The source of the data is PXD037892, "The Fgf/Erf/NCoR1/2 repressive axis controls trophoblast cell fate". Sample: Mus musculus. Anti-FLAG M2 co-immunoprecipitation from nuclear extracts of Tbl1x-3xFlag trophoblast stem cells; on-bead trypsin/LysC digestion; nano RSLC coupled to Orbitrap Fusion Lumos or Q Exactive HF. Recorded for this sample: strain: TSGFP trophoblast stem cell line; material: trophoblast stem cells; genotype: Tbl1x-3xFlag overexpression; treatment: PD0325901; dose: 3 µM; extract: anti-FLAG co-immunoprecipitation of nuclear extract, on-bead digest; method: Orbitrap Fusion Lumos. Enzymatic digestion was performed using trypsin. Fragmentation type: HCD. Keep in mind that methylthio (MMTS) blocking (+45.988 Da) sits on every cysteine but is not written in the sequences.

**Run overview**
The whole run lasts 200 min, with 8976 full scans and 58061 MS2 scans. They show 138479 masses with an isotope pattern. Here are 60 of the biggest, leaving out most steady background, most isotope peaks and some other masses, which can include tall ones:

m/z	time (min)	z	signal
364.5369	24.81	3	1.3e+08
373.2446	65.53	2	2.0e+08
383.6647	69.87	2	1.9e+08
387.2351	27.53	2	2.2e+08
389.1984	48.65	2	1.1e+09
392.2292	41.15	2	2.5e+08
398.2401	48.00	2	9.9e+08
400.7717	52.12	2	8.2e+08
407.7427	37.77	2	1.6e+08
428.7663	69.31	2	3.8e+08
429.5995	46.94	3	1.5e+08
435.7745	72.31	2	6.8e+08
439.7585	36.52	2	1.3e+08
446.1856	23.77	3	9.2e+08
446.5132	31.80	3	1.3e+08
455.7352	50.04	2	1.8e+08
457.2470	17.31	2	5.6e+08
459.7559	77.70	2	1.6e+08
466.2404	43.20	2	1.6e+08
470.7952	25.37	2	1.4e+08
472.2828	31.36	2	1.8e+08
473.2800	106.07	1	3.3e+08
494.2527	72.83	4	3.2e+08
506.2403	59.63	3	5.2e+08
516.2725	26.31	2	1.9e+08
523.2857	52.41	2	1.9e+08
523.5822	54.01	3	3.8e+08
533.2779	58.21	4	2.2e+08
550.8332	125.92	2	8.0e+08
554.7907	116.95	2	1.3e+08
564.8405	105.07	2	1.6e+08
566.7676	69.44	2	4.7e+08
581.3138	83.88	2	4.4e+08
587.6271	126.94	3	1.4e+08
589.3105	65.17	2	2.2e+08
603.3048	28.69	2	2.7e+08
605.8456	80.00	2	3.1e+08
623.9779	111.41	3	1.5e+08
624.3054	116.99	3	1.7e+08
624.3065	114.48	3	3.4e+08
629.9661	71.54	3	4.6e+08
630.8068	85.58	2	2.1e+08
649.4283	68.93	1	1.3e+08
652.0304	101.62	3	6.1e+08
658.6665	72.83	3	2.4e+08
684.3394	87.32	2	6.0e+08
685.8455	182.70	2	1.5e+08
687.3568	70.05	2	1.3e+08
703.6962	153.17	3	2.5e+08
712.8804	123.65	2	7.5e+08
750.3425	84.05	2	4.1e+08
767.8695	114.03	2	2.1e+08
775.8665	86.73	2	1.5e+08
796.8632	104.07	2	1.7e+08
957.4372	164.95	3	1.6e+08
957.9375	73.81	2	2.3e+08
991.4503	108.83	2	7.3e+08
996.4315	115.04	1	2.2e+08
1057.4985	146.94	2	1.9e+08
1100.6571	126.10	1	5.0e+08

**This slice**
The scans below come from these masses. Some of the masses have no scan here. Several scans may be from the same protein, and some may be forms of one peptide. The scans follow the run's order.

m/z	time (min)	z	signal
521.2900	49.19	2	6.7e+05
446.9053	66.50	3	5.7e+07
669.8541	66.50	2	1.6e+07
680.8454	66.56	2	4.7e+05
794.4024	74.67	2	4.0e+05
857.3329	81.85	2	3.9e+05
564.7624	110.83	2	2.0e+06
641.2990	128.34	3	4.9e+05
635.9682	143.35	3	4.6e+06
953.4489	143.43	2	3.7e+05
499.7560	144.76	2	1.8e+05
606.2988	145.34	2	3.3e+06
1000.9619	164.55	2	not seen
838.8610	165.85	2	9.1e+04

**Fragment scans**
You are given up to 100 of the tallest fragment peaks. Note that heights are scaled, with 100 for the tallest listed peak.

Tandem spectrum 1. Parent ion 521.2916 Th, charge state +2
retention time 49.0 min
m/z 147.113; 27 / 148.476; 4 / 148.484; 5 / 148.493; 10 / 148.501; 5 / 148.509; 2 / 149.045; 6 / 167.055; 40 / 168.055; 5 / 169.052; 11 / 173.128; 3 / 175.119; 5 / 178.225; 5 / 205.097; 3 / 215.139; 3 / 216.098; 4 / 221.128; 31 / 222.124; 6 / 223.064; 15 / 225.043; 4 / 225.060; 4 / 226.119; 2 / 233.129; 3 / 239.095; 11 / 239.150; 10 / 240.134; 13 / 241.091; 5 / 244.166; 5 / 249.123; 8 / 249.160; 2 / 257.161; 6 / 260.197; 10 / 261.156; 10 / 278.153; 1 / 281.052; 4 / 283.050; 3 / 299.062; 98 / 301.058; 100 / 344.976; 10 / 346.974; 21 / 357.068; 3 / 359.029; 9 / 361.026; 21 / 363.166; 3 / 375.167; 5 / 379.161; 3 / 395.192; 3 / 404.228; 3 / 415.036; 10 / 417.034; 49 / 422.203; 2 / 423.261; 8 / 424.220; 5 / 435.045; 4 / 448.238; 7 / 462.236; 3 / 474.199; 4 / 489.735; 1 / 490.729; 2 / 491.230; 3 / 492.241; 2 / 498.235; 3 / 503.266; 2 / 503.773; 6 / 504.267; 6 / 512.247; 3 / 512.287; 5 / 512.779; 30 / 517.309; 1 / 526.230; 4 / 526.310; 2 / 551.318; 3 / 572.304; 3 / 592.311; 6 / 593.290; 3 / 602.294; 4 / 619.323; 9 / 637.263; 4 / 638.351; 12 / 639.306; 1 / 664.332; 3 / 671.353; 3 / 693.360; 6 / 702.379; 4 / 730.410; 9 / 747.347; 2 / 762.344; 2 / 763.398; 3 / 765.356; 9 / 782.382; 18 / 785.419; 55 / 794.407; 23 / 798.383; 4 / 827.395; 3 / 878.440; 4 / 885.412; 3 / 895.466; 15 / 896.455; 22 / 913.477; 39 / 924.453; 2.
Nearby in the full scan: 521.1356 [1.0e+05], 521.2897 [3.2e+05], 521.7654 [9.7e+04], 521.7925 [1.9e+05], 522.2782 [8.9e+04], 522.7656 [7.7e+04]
ID: KQFSQYIK
Confidence in the match: confident
Also possible: none found
From: Large ribosomal subunit protein uL18 (Rpl5, P47962)
Assignments:
147.113 → y1
239.150 → b2-H2O
240.134 → b2-NH3
257.161 → b2
260.197 → y2
363.166 → internal-QFS
379.161 → internal-SQY
404.228 → b3
423.261 → y3
448.238 → b7++
492.241 → internal-SQYI
512.287 → precursor-H2O++
512.779 → precursor-NH3++
526.230 → internal-FSQY
551.318 → y4
602.294 → b5-NH3
619.323 → b5
638.351 → y5
765.356 → b6-NH3
782.382 → b6
785.419 → y6
878.440 → b7-NH3
895.466 → b7
896.455 → y7-NH3
913.477 → y7

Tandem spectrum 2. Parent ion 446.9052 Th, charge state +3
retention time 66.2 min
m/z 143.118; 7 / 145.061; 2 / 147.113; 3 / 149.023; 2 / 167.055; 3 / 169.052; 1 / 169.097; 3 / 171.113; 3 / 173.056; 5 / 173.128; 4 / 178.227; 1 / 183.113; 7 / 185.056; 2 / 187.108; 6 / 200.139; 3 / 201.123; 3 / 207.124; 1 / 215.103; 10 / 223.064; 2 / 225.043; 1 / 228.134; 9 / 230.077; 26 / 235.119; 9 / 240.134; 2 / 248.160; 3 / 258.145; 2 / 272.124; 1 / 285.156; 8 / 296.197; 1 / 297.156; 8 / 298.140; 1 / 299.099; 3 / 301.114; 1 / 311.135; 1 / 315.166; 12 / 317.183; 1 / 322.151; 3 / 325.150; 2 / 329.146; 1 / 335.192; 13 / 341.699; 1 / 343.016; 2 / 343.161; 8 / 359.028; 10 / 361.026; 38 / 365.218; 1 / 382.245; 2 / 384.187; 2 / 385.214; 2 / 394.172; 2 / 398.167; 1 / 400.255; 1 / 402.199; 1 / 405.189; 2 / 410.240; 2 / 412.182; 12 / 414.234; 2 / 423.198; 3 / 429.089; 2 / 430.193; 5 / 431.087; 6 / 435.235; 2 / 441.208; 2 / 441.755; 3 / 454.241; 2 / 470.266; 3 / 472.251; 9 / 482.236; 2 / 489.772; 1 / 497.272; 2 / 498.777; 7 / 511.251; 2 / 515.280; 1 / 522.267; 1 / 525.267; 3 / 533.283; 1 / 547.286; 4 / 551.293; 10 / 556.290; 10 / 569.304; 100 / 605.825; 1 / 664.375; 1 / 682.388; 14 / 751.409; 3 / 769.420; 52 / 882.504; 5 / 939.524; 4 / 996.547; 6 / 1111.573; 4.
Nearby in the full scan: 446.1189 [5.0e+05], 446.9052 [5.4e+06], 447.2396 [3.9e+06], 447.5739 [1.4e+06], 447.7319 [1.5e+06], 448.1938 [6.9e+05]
ID: GAVDGGLSIPHSTK
Confidence in the match: confident
Also possible: none found
From: Large ribosomal subunit protein uL18 (Rpl5, P47962)
Assignments:
143.118 → internal-AV-CO
145.061 → internal-DG-CO
147.113 → y1
171.113 → internal-AV
173.056 → internal-DG
173.128 → internal-LS-CO
183.113 → internal-LS-H2O
187.108 → internal-VD-CO
200.139 → a3
201.123 → internal-LS
207.124 → internal-PH-CO
215.103 → internal-VD
228.134 → b3
230.077 → internal-DGG
235.119 → internal-PH
240.134 → internal-GLS-H2O
248.160 → y2
258.145 → internal-GLS
272.124 → internal-VDG
285.156 → y5++
315.166 → a4
317.183 → y3-H2O
322.151 → internal-PHS
325.150 → b4-H2O
329.146 → internal-VDGG
335.192 → y3
341.699 → y6++
343.161 → b4
385.214 → y7++
423.198 → internal-PHST
435.235 → internal-SIPH
441.755 → y8++
454.241 → y4-H2O
470.266 → y9++
472.251 → y4
489.772 → y10-H2O++
498.777 → y10++
547.286 → y11-H2O++
551.293 → y5-H2O
556.290 → y11++
569.304 → y5
605.825 → y12++
664.375 → y6-H2O
682.388 → y6
751.409 → y7-H2O
769.420 → y7
882.504 → y8
939.524 → y9
996.547 → y10
1111.573 → y11

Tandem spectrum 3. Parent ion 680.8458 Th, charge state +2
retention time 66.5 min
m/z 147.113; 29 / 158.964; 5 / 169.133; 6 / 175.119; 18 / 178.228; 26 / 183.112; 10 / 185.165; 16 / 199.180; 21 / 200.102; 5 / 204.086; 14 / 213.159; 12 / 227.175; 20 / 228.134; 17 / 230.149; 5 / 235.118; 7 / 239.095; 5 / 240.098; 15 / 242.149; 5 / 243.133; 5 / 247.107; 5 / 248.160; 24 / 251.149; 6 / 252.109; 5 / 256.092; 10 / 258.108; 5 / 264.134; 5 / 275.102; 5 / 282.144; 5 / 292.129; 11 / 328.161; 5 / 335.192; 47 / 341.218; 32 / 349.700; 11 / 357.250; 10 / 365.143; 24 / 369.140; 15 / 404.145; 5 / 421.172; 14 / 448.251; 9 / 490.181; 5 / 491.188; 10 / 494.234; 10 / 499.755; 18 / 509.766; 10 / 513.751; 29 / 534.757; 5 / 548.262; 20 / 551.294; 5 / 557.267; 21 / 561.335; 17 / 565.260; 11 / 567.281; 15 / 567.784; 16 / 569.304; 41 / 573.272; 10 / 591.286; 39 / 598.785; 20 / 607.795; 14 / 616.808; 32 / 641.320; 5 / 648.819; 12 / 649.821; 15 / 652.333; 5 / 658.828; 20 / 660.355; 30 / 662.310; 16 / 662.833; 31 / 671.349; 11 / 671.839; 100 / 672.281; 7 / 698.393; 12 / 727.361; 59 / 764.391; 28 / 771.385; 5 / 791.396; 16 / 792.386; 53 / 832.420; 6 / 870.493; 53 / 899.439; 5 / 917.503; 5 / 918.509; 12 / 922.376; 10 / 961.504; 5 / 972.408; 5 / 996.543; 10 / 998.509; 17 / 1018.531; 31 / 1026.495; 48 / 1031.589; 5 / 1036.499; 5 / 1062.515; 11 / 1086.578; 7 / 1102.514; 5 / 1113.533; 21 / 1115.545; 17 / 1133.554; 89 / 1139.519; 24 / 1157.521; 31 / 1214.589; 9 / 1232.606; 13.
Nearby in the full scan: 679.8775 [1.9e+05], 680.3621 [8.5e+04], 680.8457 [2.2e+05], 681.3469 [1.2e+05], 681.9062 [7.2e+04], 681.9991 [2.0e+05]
ID: not identified

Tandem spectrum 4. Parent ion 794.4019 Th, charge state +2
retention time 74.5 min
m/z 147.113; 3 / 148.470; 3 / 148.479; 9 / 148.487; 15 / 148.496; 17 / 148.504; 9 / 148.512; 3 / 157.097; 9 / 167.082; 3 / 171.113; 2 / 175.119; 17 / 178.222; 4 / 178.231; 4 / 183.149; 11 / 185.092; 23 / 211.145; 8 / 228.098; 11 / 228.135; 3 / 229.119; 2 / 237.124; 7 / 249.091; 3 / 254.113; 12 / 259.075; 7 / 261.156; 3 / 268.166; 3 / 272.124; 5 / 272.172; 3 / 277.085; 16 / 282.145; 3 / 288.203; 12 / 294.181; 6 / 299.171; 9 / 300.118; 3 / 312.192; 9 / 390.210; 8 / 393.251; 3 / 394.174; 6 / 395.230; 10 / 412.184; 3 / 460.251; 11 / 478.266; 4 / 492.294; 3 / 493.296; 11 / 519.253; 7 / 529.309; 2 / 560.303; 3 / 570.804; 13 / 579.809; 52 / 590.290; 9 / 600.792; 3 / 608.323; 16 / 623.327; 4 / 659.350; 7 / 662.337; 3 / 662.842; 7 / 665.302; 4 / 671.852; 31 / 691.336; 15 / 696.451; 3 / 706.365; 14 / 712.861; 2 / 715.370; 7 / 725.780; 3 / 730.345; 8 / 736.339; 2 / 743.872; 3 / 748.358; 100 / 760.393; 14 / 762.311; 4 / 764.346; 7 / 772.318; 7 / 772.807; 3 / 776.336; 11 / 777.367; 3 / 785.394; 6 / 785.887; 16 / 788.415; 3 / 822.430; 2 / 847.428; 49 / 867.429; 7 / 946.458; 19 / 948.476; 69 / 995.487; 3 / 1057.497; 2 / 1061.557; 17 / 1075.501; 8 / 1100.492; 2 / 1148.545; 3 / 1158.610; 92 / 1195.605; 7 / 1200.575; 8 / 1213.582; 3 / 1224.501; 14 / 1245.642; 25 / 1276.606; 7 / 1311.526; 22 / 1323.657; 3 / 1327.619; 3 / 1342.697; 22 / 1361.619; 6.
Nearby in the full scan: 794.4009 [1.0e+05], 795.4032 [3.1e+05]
ID: ASSPSPLTVGTAESQR
Confidence in the match: confident
Also possible: none found
From: mRNA-decapping enzyme 1A (Dcp1a, Q91YD3)
Assignments:
157.097 → internal-VG
167.082 → internal-SP-H2O
175.119 → y1
183.149 → internal-PL-CO
185.092 → internal-SP
211.145 → internal-PL
228.098 → b3-H2O
254.113 → internal-SSP-H2O
272.124 → internal-SSP
282.145 → internal-PSP
294.181 → internal-PLT-H2O
312.192 → internal-PLT
390.210 → y3
395.230 → internal-PSPL
412.184 → b5-H2O
519.253 → y4
570.804 → y11-H2O++
579.809 → y11++
590.290 → y5
623.327 → y12++
662.842 → y13-H2O++
671.852 → y13++
691.336 → y6
706.365 → y14-H2O++
715.370 → y14++
730.345 → y7-H2O
748.358 → y7
785.394 → precursor-H2O++
785.887 → precursor-NH3++
822.430 → b9-H2O
847.428 → y8
948.476 → y9
1061.557 → y10
1158.610 → y11
1245.642 → y12
1342.697 → y13

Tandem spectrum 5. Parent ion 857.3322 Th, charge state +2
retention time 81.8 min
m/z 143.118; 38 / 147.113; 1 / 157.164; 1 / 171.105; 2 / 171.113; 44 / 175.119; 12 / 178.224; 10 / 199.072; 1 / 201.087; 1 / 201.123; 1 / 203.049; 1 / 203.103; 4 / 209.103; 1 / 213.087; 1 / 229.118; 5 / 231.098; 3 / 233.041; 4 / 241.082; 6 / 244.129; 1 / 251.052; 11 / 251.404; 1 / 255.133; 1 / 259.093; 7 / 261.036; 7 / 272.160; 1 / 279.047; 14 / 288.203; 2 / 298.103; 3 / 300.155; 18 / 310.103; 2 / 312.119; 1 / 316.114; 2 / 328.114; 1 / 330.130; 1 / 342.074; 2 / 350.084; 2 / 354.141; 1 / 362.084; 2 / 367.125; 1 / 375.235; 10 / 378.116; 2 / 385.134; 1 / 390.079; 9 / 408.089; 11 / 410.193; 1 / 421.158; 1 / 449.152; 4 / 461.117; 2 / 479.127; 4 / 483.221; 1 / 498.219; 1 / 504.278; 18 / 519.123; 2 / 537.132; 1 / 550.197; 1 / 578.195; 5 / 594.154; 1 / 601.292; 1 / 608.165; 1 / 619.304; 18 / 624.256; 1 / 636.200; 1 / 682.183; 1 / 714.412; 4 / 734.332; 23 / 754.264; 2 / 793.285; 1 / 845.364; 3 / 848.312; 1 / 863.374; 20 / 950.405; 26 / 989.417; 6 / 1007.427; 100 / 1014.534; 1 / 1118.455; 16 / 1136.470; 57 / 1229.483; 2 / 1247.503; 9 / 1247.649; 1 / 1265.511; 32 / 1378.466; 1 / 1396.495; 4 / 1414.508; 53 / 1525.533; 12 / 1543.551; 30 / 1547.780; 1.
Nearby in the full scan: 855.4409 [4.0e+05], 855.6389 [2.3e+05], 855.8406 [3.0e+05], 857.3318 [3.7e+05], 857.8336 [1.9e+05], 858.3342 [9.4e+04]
ID: AVECEEGSEDDESLR
Confidence in the match: confident
Also possible: none found
From: Cleavage and polyadenylation specificity factor subunit 3 (Cpsf3, Q9QXK7)
Assignments:
143.118 → a2
171.113 → b2
175.119 → y1
201.123 → internal-SL
229.118 → internal-VE
231.098 → internal-EE-CO
241.082 → internal-EE-H2O
251.052 → internal-EC-CO
259.093 → internal-EE
261.036 → internal-EC-H2O
272.160 → a3
279.047 → internal-EC
288.203 → y2
298.103 → internal-EEG-H2O
300.155 → b3
316.114 → internal-EEG
375.235 → y3
378.116 → internal-VEC
390.079 → internal-ECE-H2O
408.089 → internal-ECE
421.158 → a4
449.152 → b4
504.278 → y4
537.132 → internal-ECEE
550.197 → a5
578.195 → b5
601.292 → y5-H2O
619.304 → y5
624.256 → y11-H2O++
734.332 → y6
845.364 → y7-H2O
863.374 → y7
950.405 → y8
989.417 → y9-H2O
1007.427 → y9
1118.455 → y10-H2O
1136.470 → y10
1247.503 → y11-H2O
1265.511 → y11
1396.495 → y12-H2O
1414.508 → y12
1525.533 → y13-H2O
1543.551 → y13

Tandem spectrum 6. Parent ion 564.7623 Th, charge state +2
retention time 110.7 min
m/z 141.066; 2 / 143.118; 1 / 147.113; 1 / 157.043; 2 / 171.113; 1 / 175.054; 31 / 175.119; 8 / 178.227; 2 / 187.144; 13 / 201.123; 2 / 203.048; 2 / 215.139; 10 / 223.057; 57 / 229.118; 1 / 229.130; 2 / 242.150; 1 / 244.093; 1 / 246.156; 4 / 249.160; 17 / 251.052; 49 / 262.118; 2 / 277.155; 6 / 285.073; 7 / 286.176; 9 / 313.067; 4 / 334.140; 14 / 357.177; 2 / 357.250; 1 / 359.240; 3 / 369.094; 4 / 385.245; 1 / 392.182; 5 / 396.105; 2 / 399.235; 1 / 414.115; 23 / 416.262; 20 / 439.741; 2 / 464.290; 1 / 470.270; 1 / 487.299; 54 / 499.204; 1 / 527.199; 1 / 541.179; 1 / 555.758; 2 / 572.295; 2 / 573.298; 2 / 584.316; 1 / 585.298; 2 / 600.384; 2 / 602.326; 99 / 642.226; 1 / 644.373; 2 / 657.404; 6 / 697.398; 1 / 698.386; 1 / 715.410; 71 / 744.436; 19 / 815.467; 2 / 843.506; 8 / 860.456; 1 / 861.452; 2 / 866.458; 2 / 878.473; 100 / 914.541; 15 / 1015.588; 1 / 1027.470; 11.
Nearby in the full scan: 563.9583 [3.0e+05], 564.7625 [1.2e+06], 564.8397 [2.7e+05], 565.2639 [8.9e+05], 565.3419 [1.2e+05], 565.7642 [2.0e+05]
ID: TCYLDAGLAR
Confidence in the match: confident
Also possible: none found
From: Large ribosomal subunit protein uL18 (Rpl5, P47962)
Assignments:
143.118 → internal-GL-CO
171.113 → internal-GL
175.119 → y1
201.123 → internal-LD-CO
223.057 → a2
229.118 → internal-LD
229.130 → y2-NH3
242.150 → internal-AGL
244.093 → internal-DAG
246.156 → y2
249.160 → internal-YL-CO
251.052 → b2
277.155 → internal-YL
285.073 → internal-CY-CO
313.067 → internal-CY
357.177 → internal-LDAG
359.240 → y3
392.182 → internal-YLD
396.105 → b3-H2O
399.235 → y4-NH3
414.115 → b3
416.262 → y4
439.741 → y8++
470.270 → y5-NH3
487.299 → y5
499.204 → a4
527.199 → b4
541.179 → internal-CYLD
555.758 → precursor-H2O++
584.316 → y6-H2O
585.298 → y6-NH3
602.326 → y6
642.226 → b5
697.398 → y7-H2O
698.386 → y7-NH3
715.410 → y7
860.456 → y8-H2O
861.452 → y8-NH3
878.473 → y8
1027.470 → y9

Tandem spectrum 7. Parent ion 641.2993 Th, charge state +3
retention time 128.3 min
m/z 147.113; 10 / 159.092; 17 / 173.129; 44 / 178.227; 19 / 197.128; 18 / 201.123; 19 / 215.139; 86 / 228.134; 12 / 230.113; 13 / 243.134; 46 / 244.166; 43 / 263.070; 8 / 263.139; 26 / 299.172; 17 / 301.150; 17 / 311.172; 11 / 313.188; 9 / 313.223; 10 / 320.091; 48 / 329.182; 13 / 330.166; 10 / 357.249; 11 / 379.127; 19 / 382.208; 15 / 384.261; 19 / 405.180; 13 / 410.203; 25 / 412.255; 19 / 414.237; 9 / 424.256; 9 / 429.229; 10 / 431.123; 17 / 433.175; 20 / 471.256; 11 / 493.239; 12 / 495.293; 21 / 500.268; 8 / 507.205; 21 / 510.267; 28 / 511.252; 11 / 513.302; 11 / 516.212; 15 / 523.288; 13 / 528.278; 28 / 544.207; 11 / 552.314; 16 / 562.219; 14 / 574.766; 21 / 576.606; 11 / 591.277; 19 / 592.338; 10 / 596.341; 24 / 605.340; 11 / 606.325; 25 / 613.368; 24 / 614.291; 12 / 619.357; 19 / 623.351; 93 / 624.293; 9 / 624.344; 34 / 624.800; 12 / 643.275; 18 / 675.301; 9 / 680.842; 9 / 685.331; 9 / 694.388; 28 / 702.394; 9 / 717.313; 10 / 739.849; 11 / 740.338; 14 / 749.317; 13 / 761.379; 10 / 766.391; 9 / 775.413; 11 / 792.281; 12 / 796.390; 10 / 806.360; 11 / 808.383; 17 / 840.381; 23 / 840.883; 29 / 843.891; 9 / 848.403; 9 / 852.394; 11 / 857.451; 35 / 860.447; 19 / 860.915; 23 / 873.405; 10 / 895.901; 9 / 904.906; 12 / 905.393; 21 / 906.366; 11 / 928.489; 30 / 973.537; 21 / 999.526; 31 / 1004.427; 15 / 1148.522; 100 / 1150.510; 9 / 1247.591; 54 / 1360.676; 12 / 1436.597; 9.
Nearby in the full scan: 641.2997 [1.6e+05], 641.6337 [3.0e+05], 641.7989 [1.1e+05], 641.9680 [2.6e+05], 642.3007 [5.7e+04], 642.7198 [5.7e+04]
ID: IEGDM[+15.9949]IVCAAYAHELPK
Confidence in the match: confident
Also possible: none found
From: Large ribosomal subunit protein uL18 (Rpl5, P47962)
Assignments:
147.113 → y1
215.139 → a2
243.134 → b2
244.166 → y2
320.091 → internal-GDM[+15.9949]
357.249 → y3
429.229 → y7++
433.175 → internal-GDM[+15.9949]I
500.268 → y9++
544.207 → b5-H2O
562.219 → b5
574.766 → y10++
605.340 → y5-H2O
606.325 → y5-NH3
623.351 → y5
624.293 → y11++
624.800 → y11++ iso1
675.301 → b6
680.842 → y12++
694.388 → y6
808.383 → y15-CH4SO++
840.381 → y15++
840.883 → y15++ iso1
857.451 → y7
895.901 → y16-H2O++
904.906 → y16++
928.489 → y8
999.526 → y9
1148.522 → y10
1247.591 → y11
1360.676 → y12
1436.597 → b13

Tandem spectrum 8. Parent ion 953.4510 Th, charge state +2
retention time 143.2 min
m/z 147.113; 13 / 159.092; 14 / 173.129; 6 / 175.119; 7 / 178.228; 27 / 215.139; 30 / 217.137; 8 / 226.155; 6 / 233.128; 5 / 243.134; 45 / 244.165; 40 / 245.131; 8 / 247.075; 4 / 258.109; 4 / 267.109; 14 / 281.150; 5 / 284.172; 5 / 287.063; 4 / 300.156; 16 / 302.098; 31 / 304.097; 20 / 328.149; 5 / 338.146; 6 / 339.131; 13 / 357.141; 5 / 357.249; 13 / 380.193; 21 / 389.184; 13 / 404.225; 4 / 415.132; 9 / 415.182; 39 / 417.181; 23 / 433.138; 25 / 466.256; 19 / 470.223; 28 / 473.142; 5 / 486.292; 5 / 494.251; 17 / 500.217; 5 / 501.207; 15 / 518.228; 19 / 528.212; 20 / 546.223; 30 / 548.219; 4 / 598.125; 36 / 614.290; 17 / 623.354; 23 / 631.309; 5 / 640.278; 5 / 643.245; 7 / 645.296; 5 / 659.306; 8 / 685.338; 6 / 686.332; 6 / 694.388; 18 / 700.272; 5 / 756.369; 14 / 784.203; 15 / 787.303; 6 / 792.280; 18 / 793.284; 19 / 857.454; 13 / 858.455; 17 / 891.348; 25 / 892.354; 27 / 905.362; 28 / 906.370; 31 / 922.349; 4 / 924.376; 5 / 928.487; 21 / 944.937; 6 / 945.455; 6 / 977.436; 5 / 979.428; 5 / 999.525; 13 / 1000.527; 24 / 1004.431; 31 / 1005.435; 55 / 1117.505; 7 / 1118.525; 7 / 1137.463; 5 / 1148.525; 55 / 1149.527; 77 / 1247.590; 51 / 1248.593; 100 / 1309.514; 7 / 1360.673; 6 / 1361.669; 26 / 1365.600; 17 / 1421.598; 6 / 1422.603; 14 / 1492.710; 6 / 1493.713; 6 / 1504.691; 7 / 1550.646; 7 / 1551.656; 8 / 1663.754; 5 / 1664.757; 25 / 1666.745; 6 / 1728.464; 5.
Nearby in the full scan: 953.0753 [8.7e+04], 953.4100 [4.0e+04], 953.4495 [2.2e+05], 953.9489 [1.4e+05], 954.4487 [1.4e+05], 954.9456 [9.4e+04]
Against scan 7, the neutral mass is about 15.99 Da lighter. Shared peaks include scan 7's y5, y6, y7, y8, y9, y10, y11 and y12. Shifted by that mass: scan 7's b5 to 546.223, b6 to 659.306.
ID: IEGDMIVCAAYAHELPK
Confidence in the match: confident
Also possible: none found
From: Large ribosomal subunit protein uL18 (Rpl5, P47962)
Assignments:
147.113 → y1
215.139 → a2
226.155 → y2-H2O
243.134 → b2
244.165 → y2
300.156 → b3
302.098 → internal-EGD
304.097 → internal-GDM
338.146 → internal-AHE
357.249 → y3
380.193 → internal-HEL
415.182 → b4
417.181 → internal-GDMI
433.138 → internal-EGDM
486.292 → y4
501.207 → internal-YAHE
518.228 → a5
528.212 → b5-H2O
546.223 → b5
623.354 → y5
631.309 → a6
659.306 → b6
694.388 → y6
857.454 → y7
928.487 → y8
944.937 → precursor-NH3++
999.525 → y9
1148.525 → y10
1149.527 → y10 iso1
1247.590 → y11
1360.673 → y12
1663.754 → y15

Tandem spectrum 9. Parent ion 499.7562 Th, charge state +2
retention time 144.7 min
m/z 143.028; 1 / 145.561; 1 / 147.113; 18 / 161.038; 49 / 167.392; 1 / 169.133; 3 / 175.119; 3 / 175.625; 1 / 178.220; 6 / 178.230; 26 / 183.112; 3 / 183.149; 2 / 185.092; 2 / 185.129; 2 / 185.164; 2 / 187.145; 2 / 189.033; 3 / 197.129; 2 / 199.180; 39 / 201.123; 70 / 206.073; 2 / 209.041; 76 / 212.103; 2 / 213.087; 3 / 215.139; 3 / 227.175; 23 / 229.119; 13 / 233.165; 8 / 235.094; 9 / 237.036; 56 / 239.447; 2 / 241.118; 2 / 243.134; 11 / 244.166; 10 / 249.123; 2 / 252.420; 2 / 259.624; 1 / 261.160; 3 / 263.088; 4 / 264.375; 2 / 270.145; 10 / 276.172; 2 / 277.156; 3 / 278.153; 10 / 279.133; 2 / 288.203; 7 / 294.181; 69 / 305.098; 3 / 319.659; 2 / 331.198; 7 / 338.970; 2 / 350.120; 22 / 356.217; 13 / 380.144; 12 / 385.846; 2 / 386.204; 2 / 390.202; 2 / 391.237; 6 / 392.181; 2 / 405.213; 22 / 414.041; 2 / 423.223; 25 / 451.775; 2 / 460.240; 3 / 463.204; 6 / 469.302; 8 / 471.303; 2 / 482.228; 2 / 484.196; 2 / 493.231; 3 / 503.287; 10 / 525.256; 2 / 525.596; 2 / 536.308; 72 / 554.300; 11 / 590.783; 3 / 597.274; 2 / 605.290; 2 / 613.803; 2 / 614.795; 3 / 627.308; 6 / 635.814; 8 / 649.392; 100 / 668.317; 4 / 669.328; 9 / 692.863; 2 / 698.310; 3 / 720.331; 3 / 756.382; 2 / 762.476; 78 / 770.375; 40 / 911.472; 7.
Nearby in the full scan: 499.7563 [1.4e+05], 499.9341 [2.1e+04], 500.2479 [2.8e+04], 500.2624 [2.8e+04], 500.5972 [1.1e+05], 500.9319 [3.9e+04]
ID: SCIILEFK
Confidence in the match: confident
Also possible: none found
From: Cleavage and polyadenylation specificity factor subunit 3 (Cpsf3, Q9QXK7)
Assignments:
147.113 → y1
199.180 → internal-II-CO
209.041 → a2
215.139 → internal-LE-CO
227.175 → internal-II
235.094 → internal-CI-CO
237.036 → b2
243.134 → internal-LE
263.088 → internal-CI
276.172 → y2-H2O
277.156 → y2-NH3
294.181 → y2
350.120 → b3
356.217 → internal-ILE
390.202 → internal-LEF
405.213 → y3-H2O
423.223 → y3
463.204 → b4
469.302 → internal-IILE
503.287 → internal-ILEF
536.308 → y4
649.392 → y5
762.476 → y6
911.472 → y7

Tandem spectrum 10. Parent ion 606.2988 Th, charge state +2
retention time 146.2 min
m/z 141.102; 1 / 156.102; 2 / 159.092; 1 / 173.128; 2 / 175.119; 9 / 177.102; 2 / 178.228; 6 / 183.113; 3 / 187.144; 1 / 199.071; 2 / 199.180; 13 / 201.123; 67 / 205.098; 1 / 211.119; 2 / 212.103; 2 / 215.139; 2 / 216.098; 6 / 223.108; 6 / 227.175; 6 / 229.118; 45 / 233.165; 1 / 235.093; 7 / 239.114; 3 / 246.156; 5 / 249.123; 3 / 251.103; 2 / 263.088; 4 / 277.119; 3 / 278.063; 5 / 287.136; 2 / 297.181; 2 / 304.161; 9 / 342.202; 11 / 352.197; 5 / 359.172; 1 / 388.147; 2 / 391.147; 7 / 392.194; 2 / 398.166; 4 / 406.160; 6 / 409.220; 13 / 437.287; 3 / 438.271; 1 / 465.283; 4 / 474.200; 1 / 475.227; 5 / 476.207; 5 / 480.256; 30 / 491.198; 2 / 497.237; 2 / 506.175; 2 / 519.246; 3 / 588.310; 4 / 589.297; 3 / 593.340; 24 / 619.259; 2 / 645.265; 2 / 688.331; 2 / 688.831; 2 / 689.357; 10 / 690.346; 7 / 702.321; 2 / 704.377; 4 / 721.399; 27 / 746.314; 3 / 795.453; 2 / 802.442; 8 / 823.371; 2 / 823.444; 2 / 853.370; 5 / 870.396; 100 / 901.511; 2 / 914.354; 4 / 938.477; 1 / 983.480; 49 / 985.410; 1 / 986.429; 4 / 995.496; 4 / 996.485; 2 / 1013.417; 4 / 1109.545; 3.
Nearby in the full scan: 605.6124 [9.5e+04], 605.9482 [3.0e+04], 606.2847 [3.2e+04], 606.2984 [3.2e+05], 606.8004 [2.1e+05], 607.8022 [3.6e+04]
ID: DIICQIAYAR
Confidence in the match: confident
Also possible: none found
From: Large ribosomal subunit protein uL18 (Rpl5, P47962)
Assignments:
175.119 → y1
199.180 → internal-II-CO
201.123 → a2
227.175 → internal-II
229.118 → b2
235.093 → internal-IC-CO
246.156 → y2
263.088 → internal-IC
278.063 → internal-CQ
342.202 → b3
391.147 → internal-ICQ
392.194 → y3-NH3
409.220 → y3
480.256 → y4
491.198 → b4
593.340 → y5
619.259 → b5
704.377 → y6-NH3
721.399 → y6
853.370 → y7-NH3
870.396 → y7
983.480 → y8

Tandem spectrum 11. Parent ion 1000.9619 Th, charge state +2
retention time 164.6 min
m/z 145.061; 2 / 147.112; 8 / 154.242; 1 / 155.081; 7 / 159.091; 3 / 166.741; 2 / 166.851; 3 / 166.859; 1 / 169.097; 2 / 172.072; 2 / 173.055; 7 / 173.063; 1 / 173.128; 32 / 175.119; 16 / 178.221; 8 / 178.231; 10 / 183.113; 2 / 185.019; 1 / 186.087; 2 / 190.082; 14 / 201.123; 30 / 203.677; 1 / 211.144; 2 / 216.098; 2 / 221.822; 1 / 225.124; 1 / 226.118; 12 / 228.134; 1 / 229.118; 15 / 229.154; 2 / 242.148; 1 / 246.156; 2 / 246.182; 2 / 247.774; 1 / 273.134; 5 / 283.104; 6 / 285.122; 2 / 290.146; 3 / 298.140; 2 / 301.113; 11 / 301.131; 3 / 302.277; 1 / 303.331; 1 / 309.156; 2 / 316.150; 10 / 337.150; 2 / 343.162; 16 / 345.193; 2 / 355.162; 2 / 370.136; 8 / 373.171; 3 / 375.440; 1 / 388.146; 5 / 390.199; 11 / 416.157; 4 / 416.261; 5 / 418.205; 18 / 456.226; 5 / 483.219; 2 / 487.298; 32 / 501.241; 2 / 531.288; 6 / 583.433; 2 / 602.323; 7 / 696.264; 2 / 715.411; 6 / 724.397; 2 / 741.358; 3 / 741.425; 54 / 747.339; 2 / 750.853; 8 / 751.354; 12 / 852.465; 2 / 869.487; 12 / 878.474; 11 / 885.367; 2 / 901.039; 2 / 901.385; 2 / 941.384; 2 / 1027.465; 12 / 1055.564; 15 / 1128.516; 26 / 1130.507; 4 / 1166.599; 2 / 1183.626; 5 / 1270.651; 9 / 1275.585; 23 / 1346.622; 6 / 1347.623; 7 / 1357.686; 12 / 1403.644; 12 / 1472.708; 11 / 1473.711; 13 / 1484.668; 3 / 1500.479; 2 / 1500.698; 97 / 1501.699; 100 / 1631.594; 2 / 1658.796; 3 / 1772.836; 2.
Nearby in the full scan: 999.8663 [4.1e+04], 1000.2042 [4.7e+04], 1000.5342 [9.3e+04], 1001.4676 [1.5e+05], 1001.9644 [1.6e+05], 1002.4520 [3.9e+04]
Against scan 6, the neutral mass is about 872.40 Da heavier. The peaks in common include scan 6's y1, y2, y4, y5, y6, y7, y8 and y9.
ID: SIDGQPGAFTCYLDAGLAR
Confidence in the match: confident
Also possible: none found
From: Large ribosomal subunit protein uL18 (Rpl5, P47962)
Assignments:
173.128 → a2
175.119 → y1
183.113 → b2-H2O
201.123 → b2
226.118 → internal-PGA
242.148 → internal-AGL
246.156 → y2
298.140 → b3-H2O
301.113 → internal-DGQ
316.150 → b3
355.162 → b4-H2O
373.171 → b4
416.261 → y4
483.219 → b5-H2O
487.298 → y5
602.323 → y6
715.411 → y7
750.853 → y14++
751.354 → y14++ iso1
878.474 → y8
1027.465 → y9
1128.516 → y10
1275.585 → y11
1346.622 → y12
1347.623 → y12 iso1
1403.644 → y13
1500.698 → y14
1501.699 → y14 iso1

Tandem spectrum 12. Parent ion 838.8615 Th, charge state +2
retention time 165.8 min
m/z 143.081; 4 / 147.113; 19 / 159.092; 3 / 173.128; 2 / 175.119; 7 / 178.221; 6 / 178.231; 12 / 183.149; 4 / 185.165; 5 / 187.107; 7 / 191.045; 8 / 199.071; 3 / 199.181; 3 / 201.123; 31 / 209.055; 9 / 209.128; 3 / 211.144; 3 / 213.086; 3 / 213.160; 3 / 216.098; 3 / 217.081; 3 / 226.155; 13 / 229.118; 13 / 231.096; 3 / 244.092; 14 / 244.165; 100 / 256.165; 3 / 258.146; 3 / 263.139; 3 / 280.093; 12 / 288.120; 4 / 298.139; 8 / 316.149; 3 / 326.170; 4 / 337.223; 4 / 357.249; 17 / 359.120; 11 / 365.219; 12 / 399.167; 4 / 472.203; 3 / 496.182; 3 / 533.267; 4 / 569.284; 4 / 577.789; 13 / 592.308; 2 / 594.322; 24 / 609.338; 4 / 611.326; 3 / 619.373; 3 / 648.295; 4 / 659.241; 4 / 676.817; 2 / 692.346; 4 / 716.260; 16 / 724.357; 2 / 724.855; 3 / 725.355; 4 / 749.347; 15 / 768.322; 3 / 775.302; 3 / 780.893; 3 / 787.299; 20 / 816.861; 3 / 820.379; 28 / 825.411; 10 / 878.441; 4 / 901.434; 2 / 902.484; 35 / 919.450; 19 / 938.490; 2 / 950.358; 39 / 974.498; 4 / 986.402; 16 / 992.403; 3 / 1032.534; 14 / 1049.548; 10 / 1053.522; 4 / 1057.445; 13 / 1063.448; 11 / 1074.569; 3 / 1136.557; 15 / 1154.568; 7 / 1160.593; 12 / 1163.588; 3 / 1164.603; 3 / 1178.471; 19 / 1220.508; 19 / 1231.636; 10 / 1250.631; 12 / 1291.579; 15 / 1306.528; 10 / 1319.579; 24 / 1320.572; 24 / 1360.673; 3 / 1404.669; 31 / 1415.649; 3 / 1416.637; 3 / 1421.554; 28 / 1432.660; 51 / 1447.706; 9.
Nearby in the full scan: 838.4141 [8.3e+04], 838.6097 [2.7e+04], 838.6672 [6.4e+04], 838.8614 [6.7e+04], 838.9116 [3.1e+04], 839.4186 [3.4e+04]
ID: AALN[+0.9840]GADIYAGCCTLK
Confidence in the match: fairly confident
Also possible: none found
From: Heterogeneous nuclear ribonucleoprotein L-like (Hnrnpll, Q921F4)
Assignments:
143.081 → b2
147.113 → y1
256.165 → b3
659.241 → y5
716.260 → y6
787.299 → y7
950.358 → y8
1063.448 → y9
1178.471 → y10
1306.528 → y12
1421.554 → y13

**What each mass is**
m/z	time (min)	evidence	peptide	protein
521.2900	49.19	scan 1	KQFSQYIK	Rpl5
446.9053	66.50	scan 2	GAVDGGLSIPHSTK	Rpl5
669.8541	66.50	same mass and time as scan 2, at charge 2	GAVDGGLSIPHSTK	Rpl5
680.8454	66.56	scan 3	unlabelled	-
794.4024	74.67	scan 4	ASSPSPLTVGTAESQR	Dcp1a
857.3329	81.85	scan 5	AVECEEGSEDDESLR	Cpsf3
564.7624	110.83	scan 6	TCYLDAGLAR	Rpl5
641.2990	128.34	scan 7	IEGDM[+15.9949]IVCAAYAHELPK	Rpl5
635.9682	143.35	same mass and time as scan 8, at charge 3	IEGDMIVCAAYAHELPK	Rpl5
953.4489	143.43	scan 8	IEGDMIVCAAYAHELPK	Rpl5
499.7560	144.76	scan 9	SCIILEFK	Cpsf3
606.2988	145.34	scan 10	DIICQIAYAR	Rpl5
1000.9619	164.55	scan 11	SIDGQPGAFTCYLDAGLAR	Rpl5
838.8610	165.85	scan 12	AALN[+0.9840]GADIYAGCCTLK	Hnrnpll

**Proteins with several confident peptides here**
- Scans 1, 2, 6, 7, 8, 10 and 11: 6 peptides of Large ribosomal subunit protein uL18 (Rpl5, P47962). These scans cover residues 59-85, 134-152, 165-178 and 221-228 of its 297 residues.
- Scans 5 and 9: 2 peptides of Cleavage and polyadenylation specificity factor subunit 3 (Cpsf3, Q9QXK7). These scans cover residues 26-33 and 652-666 of its 684 residues.